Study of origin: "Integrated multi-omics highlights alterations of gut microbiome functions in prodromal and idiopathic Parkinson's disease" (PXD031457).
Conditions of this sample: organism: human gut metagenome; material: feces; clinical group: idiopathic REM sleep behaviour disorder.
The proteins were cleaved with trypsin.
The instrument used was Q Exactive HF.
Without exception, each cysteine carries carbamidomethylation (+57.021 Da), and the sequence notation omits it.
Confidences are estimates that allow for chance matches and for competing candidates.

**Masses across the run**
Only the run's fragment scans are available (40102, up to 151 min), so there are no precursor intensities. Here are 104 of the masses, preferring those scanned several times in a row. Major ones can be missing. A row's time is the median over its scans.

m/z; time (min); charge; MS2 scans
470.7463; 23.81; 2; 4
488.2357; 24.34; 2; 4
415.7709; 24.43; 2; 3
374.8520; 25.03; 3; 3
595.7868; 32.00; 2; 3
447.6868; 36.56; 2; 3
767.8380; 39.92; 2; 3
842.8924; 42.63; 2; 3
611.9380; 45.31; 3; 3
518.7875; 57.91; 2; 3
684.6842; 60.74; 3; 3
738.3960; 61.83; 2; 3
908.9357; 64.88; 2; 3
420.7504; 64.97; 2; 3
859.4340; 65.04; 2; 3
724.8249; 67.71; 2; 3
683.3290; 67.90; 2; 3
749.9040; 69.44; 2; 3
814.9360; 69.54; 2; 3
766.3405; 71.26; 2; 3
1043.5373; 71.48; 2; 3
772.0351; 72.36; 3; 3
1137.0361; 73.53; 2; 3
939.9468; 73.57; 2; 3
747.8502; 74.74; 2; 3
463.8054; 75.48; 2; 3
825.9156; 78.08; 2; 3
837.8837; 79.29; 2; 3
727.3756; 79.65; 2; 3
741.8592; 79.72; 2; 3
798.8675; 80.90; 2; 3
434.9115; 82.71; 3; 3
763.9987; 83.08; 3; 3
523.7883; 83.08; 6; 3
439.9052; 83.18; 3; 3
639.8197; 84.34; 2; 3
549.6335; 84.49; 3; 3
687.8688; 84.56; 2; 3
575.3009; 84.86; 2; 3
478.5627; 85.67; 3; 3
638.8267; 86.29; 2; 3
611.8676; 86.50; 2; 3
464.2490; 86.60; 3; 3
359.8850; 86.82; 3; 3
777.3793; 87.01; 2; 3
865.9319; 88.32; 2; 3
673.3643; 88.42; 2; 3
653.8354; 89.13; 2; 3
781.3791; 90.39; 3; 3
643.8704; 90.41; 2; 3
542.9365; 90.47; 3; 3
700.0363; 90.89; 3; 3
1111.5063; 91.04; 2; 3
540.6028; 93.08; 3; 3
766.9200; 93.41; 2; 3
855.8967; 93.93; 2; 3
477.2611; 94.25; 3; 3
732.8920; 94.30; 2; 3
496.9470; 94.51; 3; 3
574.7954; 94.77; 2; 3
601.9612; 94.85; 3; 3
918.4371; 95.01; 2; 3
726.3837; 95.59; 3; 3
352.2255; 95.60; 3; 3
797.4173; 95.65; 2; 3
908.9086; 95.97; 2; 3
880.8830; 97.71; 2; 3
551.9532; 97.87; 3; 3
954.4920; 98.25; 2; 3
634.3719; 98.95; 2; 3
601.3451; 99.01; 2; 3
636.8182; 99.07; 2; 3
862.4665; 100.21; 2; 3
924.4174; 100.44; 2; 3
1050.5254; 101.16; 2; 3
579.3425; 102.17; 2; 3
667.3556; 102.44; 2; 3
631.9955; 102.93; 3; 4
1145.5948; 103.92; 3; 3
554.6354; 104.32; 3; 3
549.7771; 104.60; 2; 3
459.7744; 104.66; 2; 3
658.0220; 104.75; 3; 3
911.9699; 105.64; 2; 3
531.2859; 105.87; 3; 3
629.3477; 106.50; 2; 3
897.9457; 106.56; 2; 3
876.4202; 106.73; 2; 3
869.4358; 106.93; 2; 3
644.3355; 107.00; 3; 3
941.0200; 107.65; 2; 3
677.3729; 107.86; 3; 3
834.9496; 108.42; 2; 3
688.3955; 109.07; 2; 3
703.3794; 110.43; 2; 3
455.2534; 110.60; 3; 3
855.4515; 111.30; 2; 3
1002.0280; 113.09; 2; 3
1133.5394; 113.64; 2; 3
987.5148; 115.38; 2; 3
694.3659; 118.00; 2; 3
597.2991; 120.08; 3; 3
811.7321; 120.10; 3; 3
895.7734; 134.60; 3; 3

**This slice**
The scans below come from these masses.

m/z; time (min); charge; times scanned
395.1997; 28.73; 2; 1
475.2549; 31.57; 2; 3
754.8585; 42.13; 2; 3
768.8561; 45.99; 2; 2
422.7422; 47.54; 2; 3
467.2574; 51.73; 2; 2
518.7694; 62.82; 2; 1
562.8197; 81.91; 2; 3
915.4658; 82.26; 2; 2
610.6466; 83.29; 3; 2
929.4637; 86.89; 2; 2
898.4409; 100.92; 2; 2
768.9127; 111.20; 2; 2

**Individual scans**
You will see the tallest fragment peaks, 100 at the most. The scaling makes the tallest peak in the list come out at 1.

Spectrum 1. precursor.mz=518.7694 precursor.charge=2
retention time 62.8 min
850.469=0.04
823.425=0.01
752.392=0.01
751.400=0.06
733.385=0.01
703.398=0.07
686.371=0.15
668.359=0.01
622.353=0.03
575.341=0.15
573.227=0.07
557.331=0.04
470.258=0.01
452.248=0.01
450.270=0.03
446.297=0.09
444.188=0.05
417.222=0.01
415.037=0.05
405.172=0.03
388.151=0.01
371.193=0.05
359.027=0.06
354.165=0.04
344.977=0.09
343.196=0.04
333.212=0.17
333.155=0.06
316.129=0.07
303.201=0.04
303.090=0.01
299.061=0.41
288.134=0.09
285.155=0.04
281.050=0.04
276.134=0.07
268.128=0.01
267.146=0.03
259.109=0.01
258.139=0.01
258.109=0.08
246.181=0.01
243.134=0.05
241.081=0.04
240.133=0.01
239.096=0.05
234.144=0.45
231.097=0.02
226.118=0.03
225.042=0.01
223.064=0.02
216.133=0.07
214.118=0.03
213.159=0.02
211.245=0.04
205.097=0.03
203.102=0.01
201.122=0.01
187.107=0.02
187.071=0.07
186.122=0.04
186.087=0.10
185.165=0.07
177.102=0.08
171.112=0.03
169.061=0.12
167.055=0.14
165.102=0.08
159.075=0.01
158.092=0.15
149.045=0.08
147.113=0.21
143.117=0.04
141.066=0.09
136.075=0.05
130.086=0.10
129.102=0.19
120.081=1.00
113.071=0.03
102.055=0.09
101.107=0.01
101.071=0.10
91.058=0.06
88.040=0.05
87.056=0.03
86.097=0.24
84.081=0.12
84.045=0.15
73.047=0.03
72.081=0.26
Candidate sequences:
* EGFQELVSK, probability 99%
Labelled peaks:
72.08	imm V
84.05	imm E-H2O
84.08	imm K-NH3
86.10	imm L/I
101.07	imm Q
101.11	imm K
102.06	a1
120.08	imm F
129.10	y1-H2O
130.09	y1-NH3
147.11	y1
159.08	a2
169.06	b2-H2O
177.10	internal GF-CO
185.17	internal LV-CO
187.07	b2
187.11	internal VS
205.10	internal GF
213.16	internal LV
216.13	y2-H2O
234.14	y2
243.13	internal EL
258.11	internal QE
276.13	internal FQ
316.13	b3-H2O
333.16	internal GFQ
333.21	y3
343.20	y6-H2O^2
371.19	internal QEL
417.22	y7-NH3^2
444.19	b4-H2O
446.30	y4
470.26	internal QELV
557.33	y5-H2O
573.23	b5-H2O
575.34	y5
686.37	y6-NH3
703.40	y6
850.47	y7

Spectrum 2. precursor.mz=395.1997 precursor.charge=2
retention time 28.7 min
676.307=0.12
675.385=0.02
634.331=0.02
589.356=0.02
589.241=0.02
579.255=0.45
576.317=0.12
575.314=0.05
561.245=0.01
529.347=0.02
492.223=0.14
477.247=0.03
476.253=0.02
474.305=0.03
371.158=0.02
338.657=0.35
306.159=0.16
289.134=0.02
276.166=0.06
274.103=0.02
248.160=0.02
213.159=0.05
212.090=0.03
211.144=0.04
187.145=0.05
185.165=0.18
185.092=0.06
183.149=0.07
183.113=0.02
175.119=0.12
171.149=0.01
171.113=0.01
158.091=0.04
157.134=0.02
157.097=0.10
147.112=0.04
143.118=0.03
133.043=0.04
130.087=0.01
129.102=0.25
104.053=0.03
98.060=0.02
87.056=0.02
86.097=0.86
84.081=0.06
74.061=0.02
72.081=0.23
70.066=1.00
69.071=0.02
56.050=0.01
Candidate sequences:
* LPSGEMR, probability 95%
Labelled peaks:
70.07	imm P
86.10	imm L/I
104.05	imm M
157.10	internal PS-CO
158.09	y1-NH3
175.12	y1
183.15	a2
185.09	internal PS
211.14	b2
274.10	internal SGE
289.13	y2-NH3
306.16	y2
338.66	y6^2
371.16	internal PSGE
492.22	y4
561.25	y5-H2O
579.26	y5
676.31	y6

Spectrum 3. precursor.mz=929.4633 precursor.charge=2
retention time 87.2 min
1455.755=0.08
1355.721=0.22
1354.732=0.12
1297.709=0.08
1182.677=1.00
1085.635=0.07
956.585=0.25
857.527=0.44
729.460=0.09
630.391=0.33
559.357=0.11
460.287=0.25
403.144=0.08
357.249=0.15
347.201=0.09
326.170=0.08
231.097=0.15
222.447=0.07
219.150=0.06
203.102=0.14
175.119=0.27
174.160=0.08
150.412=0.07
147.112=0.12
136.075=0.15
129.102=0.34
Candidate sequences:
* TEGDTGS[Formyl]PEVQVAVLTAR, probability 90%
Labelled peaks:
175.12	y1
203.10	a2
231.10	b2
326.17	internal PEV
347.20	y3
403.14	b4
460.29	y4
559.36	y5
630.39	y6
729.46	y7
857.53	y8
956.59	y9
1085.64	y10
1182.68	y11
1297.71	y12
1354.73	y13

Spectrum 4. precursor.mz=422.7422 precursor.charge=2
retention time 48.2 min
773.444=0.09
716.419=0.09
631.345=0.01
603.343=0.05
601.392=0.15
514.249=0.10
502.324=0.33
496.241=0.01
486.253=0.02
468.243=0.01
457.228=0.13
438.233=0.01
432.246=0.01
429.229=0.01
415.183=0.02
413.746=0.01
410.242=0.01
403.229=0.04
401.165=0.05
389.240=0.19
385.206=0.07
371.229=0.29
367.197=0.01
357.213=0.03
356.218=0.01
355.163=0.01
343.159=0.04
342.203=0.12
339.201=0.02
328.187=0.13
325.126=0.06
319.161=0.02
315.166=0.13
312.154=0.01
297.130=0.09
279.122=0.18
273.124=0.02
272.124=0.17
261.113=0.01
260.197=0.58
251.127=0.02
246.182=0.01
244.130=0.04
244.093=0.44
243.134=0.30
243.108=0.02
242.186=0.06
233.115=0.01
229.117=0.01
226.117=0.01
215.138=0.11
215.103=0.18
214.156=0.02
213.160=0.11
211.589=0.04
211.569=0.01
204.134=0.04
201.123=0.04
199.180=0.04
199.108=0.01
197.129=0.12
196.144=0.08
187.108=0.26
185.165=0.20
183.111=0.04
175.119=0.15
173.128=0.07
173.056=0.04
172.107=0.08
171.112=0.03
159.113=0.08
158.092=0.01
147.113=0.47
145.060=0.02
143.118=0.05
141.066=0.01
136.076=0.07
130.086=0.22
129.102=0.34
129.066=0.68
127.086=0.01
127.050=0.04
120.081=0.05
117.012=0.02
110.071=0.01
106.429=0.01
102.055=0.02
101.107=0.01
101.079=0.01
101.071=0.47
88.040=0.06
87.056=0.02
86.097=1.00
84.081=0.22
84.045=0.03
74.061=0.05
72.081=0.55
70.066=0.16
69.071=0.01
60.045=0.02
Candidate sequences:
* AGDVIEIK, probability 99%
Labelled peaks:
72.08	imm V
84.05	imm E-H2O
84.08	imm K-NH3
86.10	imm L/I
88.04	imm D
101.07	a2
101.11	imm K
102.06	imm E
129.07	b2
129.10	y1-H2O
130.09	y1-NH3
145.06	internal GD-CO
147.11	y1
173.06	internal GD
185.17	internal VI-CO
187.11	internal DV-CO
213.16	internal VI
215.10	internal DV
215.14	internal IE-CO
242.19	y2-H2O
243.13	internal IE
244.09	b3
260.20	y2
272.12	internal GDV
315.17	a4
328.19	internal DVI
342.20	internal VIE
343.16	b4
356.22	internal IEI
371.23	y3-H2O
385.21	internal GDVI
389.24	y3
438.23	b5-H2O
457.23	internal DVIE
502.32	y4
601.39	y5
716.42	y6
773.44	y7

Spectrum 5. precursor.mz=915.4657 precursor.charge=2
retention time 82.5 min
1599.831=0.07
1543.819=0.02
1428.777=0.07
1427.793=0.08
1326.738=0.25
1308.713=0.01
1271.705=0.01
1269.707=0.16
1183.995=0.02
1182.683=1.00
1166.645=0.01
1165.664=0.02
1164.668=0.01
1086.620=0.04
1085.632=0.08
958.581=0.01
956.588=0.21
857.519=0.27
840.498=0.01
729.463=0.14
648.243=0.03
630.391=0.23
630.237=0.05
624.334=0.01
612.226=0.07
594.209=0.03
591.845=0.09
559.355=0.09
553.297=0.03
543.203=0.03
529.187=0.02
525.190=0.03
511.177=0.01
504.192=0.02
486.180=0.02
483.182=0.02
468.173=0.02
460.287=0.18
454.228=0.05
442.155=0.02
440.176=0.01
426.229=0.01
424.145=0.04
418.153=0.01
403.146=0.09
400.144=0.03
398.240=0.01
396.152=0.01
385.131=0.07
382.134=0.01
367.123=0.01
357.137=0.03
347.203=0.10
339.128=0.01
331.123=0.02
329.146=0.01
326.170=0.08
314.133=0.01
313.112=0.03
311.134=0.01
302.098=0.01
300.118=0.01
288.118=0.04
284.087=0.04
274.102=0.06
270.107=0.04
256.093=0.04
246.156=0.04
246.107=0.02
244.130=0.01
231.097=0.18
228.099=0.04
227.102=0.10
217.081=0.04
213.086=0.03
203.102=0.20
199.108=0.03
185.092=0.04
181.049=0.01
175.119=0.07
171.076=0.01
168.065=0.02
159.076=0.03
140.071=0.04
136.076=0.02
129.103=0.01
Relative to scan 3, this peptide measures about 28.00 Da lighter. Recurring here: that scan's y4, y5, y6, y7, y8, y9, y10 and y11. Shifted by that mass: scan 3's y12 to 1269.71, y13 to 1326.74.
Candidate sequences:
* TEGDTGSPEVQVAVLTAR, probability 99%
Labelled peaks:
159.08	internal TG
175.12	y1
185.09	internal SP
199.11	internal PE-CO
203.10	a2
213.09	b2-H2O
217.08	internal DT
227.10	internal PE
228.10	internal TGS-H2O
231.10	b2
246.11	internal TGS
246.16	y2
256.09	internal GDT-H2O
270.11	b3-H2O
274.10	internal GDT
284.09	internal EGD-H2O
288.12	b3
302.10	internal EGD
314.13	internal SPE
326.17	internal PEV
331.12	internal GDTG
347.20	y3
385.13	b4-H2O
398.24	internal VQVA
403.15	b4
454.23	internal PEVQ
460.29	y4
486.18	b5-H2O
504.19	b5
543.20	b6-H2O
553.30	internal PEVQV
559.36	y5
591.85	y11^2
624.33	internal PEVQVA
630.24	b7-H2O
630.39	y6
648.24	b7
729.46	y7
840.50	y8-NH3
857.52	y8
956.59	y9
1085.63	y10
1164.67	y11-H2O
1165.66	y11-NH3
1182.68	y11
1269.71	y12
1308.71	y13-H2O
1326.74	y13
1427.79	y14
1599.83	y16

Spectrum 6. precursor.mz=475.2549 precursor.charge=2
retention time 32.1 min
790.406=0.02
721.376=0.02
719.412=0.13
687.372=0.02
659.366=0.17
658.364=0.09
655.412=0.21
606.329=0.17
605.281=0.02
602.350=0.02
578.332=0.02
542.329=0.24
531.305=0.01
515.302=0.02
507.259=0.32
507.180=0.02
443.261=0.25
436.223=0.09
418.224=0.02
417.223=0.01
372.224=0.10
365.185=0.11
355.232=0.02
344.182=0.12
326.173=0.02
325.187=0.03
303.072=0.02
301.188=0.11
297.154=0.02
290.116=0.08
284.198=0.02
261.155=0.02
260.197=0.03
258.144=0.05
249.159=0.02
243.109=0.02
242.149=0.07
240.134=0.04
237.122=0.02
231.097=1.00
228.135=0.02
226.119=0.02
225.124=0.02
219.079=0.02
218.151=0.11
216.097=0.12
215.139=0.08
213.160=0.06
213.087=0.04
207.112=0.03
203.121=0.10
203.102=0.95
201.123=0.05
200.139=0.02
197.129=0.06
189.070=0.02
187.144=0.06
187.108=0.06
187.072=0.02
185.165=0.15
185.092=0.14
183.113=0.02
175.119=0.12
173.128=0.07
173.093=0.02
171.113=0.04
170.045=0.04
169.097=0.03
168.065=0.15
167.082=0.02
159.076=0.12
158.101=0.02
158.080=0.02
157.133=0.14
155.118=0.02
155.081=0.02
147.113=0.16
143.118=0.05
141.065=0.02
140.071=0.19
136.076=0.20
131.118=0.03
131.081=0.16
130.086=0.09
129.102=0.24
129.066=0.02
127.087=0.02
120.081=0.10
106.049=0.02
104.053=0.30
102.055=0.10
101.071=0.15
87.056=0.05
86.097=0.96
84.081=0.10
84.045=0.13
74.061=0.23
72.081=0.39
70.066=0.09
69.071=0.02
Candidate sequences:
* TELVAAM[Oxidation]AK, probability 99%
Labelled peaks:
72.08	imm V
74.06	a1
84.05	imm E-H2O
84.08	imm K-NH3
86.10	imm L/I
102.06	imm E
104.05	imm M
129.10	y1-H2O
130.09	y1-NH3
143.12	internal VA-CO
147.11	y1
171.11	internal VA
185.17	internal LV-CO
200.14	y2-H2O
201.12	y2-NH3
203.10	a2
213.09	b2-H2O
213.16	internal LV
218.15	y2
219.08	internal AM[Oxidation]
231.10	b2
242.15	internal VAA
284.20	internal LVA
290.12	internal AAM[Oxidation]
301.19	y3-CH4SO
326.17	b3-H2O
344.18	b3
355.23	internal LVAA
365.19	y3
372.22	y4-CH4SO
436.22	y4
443.26	y5-CH4SO
507.26	y5
542.33	y6-CH4SO
606.33	y6
655.41	y7-CH4SO
719.41	y7

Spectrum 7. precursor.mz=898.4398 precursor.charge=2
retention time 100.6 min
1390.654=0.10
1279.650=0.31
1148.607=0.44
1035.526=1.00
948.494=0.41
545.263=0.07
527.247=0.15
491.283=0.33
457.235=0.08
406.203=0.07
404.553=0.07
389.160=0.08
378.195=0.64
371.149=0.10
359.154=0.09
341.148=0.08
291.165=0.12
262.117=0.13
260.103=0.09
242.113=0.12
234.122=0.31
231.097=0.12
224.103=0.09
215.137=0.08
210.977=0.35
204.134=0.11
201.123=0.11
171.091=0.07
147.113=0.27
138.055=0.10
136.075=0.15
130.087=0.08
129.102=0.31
Candidate sequences:
* ASTEQMISGADTLLSSGK, probability 99%
Labelled peaks:
129.10	y1-H2O
130.09	y1-NH3
147.11	y1
201.12	internal IS
204.13	y2
215.14	internal TL
231.10	internal TE
242.11	b3-H2O
260.10	internal QM
291.17	y3
359.15	internal TEQ
371.15	b4-H2O
378.20	y4
389.16	b4
491.28	y5
948.49	y10
1035.53	y11
1148.61	y12
1279.65	y13

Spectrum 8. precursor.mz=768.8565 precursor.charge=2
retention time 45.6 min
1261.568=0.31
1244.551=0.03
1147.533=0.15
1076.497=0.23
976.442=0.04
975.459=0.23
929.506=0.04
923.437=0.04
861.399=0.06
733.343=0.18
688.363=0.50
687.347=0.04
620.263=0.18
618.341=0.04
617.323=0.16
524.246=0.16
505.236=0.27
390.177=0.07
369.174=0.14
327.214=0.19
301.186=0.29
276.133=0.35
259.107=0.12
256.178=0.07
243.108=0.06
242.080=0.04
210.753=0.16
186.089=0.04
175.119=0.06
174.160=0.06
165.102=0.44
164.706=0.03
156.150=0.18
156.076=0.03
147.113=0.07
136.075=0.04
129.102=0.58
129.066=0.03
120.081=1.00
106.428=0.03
Candidate sequences:
* FQNATNQLDNTS[Formyl]R, probability 50%
* FQNATNQLDNT[Formyl]SR, probability 40%
Too few site-determining ions to place the modification firmly.
Labelled peaks, taking the likeliest candidate:
120.08	imm F
175.12	y1
186.09	internal NA
243.11	internal QN
259.11	b2-NH3
276.13	b2
390.18	b3
505.24	y4
620.26	y5
733.34	y6
861.40	y7
1076.50	y9
1147.53	y10
1244.55	y11-NH3
1261.57	y11

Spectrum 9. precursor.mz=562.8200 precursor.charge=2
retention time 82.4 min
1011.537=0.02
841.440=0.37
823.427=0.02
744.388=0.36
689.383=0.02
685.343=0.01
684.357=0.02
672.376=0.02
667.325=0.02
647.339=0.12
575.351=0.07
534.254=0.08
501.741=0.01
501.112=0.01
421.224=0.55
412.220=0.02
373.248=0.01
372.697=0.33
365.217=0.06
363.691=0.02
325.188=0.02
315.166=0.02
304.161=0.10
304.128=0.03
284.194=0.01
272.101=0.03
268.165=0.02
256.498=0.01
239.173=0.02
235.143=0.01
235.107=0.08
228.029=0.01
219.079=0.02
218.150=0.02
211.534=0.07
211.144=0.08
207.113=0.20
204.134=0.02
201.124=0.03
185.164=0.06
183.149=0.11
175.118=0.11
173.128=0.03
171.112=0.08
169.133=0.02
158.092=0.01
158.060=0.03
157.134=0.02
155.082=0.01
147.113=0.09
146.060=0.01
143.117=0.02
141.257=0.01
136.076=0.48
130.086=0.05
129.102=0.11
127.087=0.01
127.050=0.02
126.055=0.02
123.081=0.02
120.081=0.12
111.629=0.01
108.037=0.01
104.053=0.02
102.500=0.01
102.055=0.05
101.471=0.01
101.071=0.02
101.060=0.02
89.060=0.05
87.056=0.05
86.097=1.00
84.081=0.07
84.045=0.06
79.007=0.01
Candidate sequences:
* LGIPPLTEER, probability 99%
Labelled peaks:
84.05	imm E-H2O
86.10	imm L/I
102.06	imm E
143.12	a2
158.09	y1-NH3
171.11	b2
175.12	y1
183.15	internal IP-CO
211.14	internal IP
268.17	internal GIP
284.19	b3
304.16	y2
315.17	y5-H2O^2
363.69	y6-H2O^2
365.22	internal GIPP
372.70	y6^2
412.22	y7-H2O^2
421.22	y7^2
534.25	y4
647.34	y5
667.33	internal PPLTEE
744.39	y6
823.43	y7-H2O
841.44	y7
1011.54	y9

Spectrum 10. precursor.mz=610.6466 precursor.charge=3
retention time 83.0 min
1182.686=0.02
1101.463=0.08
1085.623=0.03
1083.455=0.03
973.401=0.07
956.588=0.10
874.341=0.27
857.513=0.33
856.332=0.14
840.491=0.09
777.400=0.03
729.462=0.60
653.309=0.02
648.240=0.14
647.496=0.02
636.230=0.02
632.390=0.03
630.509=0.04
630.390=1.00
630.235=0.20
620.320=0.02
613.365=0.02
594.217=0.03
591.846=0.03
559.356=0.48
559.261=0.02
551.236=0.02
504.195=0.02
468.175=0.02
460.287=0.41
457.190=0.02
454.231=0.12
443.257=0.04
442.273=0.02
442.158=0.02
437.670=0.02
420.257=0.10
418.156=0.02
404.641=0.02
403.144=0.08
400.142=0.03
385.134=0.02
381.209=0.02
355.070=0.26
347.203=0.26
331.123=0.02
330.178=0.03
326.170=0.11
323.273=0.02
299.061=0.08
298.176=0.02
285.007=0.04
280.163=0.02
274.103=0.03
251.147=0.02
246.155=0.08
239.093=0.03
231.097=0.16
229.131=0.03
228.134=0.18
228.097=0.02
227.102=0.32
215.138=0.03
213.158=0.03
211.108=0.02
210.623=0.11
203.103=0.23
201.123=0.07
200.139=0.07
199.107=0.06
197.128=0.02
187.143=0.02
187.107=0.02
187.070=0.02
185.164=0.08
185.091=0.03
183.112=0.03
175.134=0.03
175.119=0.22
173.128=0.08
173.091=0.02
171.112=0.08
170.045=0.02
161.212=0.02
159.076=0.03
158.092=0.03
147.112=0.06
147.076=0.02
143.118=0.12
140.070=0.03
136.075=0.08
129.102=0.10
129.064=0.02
Same neutral mass as scan 5, in a different charge state. The peaks in common include that scan's y5, y6, y7, y8, y9, y10, y11 and y11^2.
Candidate sequences:
* TEGDTGSPEVQVAVLTAR, probability 99%
Labelled peaks:
143.12	internal VA-CO
158.09	y1-NH3
159.08	internal TG
171.11	internal VA
173.09	internal TA
175.12	y1
185.09	internal SP
185.16	internal VL-CO
187.07	internal EG
187.14	internal LT-CO
197.13	internal LT-H2O
199.11	internal PE-CO
200.14	internal VQ-CO
203.10	a2
213.16	internal VL
215.14	internal LT
227.10	internal PE
228.13	internal VQ
229.13	y2-NH3
231.10	b2
246.16	y2
274.10	internal GDT
326.17	internal PEV
330.18	y3-NH3
331.12	internal GDTG
347.20	y3
385.13	b4-H2O
403.14	b4
420.26	y8-H2O^2
442.27	y4-H2O
443.26	y4-NH3
454.23	internal PEVQ
460.29	y4
504.20	b5
559.36	y5
591.85	y11^2
613.37	y6-NH3
630.24	b7-H2O
630.39	y6
648.24	b7
729.46	y7
840.49	y8-NH3
856.33	b9-H2O
857.51	y8
874.34	b9
956.59	y9
973.40	b10
1083.46	b11-H2O
1085.62	y10
1101.46	b11
1182.69	y11

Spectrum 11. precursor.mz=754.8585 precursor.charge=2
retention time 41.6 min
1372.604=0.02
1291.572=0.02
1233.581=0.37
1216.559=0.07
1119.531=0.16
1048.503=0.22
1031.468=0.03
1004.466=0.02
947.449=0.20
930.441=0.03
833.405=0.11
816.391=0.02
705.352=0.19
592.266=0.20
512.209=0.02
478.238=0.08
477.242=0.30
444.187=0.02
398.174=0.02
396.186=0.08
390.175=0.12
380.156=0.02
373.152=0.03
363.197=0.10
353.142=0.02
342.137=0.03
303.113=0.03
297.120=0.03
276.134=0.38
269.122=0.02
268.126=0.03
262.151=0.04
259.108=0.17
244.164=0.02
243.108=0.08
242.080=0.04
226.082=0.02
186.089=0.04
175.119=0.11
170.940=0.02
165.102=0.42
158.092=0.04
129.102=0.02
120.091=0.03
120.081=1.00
Candidate sequences:
* FQNATNQLDNTSR, probability 99%
Labelled peaks:
120.08	imm F
158.09	y1-NH3
175.12	y1
186.09	internal NA
243.11	internal QN
259.11	b2-NH3
262.15	y2
276.13	b2
363.20	y3
373.15	b3-NH3
390.18	b3
444.19	b4-NH3
477.24	y4
592.27	y5
705.35	y6
816.39	y7-NH3
833.41	y7
930.44	y8-NH3
947.45	y8
1031.47	y9-NH3
1048.50	y9
1119.53	y10
1216.56	y11-NH3
1233.58	y11

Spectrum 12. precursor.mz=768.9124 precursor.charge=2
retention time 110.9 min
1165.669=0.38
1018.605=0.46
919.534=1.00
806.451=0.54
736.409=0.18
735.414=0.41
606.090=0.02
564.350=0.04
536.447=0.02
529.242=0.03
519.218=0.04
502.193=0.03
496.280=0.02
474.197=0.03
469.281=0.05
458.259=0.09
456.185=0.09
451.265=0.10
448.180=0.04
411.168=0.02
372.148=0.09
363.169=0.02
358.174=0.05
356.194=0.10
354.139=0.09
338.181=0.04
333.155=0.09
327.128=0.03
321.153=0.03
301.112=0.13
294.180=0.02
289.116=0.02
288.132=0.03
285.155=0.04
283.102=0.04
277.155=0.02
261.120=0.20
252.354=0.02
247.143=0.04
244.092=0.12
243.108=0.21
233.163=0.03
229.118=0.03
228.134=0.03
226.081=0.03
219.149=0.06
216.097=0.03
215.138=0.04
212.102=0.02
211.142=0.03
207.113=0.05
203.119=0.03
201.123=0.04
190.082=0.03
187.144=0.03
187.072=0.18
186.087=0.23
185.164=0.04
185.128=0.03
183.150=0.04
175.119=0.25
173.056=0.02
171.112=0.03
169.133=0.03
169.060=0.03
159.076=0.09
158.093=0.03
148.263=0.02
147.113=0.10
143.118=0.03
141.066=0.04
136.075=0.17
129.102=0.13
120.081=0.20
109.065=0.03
Candidate sequences:
* ADGQFVLAGNILYR, probability 99%
Labelled peaks:
120.08	imm F
136.08	imm Y
158.09	y1-NH3
159.08	a2
169.06	b2-H2O
173.06	internal DG
175.12	y1
185.13	internal LA
186.09	internal GQ
187.07	b2
216.10	a3
219.15	internal FV-CO
226.08	b3-H2O
228.13	internal NI
243.11	internal AGN
244.09	b3
247.14	internal FV
277.16	internal LY
285.16	internal GNI
301.11	internal DGQ
321.15	y2-NH3
333.16	internal GQF
338.18	y2
354.14	b4-H2O
356.19	internal LAGN
372.15	b4
448.18	internal DGQF
451.27	y3
502.19	b5-NH3
519.22	b5
564.35	y4
735.41	y6
806.45	y7
919.53	y8
1018.61	y9
1165.67	y10

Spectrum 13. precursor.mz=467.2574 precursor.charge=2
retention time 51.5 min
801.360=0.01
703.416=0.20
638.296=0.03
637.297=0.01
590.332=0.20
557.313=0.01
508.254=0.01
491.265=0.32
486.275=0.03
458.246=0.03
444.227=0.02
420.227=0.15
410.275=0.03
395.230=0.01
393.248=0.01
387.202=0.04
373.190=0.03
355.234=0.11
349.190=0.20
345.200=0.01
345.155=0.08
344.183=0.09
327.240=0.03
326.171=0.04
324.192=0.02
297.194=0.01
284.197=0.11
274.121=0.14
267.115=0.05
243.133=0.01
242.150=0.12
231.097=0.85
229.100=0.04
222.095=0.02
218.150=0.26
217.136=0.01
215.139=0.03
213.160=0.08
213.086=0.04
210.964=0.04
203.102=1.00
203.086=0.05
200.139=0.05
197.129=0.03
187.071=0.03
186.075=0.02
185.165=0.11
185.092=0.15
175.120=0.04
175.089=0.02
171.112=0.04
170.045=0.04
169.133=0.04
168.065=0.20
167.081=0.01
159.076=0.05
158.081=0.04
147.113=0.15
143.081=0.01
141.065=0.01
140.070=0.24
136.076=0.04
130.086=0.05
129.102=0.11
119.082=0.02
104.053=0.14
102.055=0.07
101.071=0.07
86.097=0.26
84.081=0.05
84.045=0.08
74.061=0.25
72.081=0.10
Compared with scan 6, the neutral mass is about 16.00 Da lighter. The peaks in common include scan 6's b2, b3, y1 and y2. Moved by the same mass: scan 6's y3 to 349.19, y4 to 420.23, y5 to 491.27, y6 to 590.33, y7 to 703.42.
Candidate sequences:
* TELVAAMAK, probability 99%
Labelled peaks:
72.08	imm V
74.06	a1
84.05	imm E-H2O
84.08	imm K-NH3
86.10	imm L/I
102.06	imm E
104.05	imm M
129.10	y1-H2O
130.09	y1-NH3
143.08	internal AA
147.11	y1
171.11	internal VA
175.09	internal AM-CO
185.17	internal LV-CO
200.14	y2-H2O
203.09	internal AM
203.10	a2
213.09	b2-H2O
213.16	internal LV
215.14	internal EL-CO
218.15	y2
231.10	b2
242.15	internal VAA
243.13	internal EL
274.12	internal AAM
284.20	internal LVA
326.17	b3-H2O
344.18	b3
349.19	y3
355.23	internal LVAA
373.19	internal VAAM
420.23	y4
491.27	y5
590.33	y6
703.42	y7

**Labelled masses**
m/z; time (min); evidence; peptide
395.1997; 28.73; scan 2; LPSGEMR
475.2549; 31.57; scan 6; TELVAAM[Oxidation]AK
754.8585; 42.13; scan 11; FQNATNQLDNTSR
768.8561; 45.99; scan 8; FQNATNQLDNTS[Formyl]R (site uncertain)
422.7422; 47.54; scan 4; AGDVIEIK
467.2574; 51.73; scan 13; TELVAAMAK
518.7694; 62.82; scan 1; EGFQELVSK
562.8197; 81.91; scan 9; LGIPPLTEER
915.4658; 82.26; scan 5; TEGDTGSPEVQVAVLTAR
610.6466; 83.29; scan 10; TEGDTGSPEVQVAVLTAR
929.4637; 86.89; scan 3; TEGDTGS[Formyl]PEVQVAVLTAR
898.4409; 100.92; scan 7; ASTEQMISGADTLLSSGK
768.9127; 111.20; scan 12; ADGQFVLAGNILYR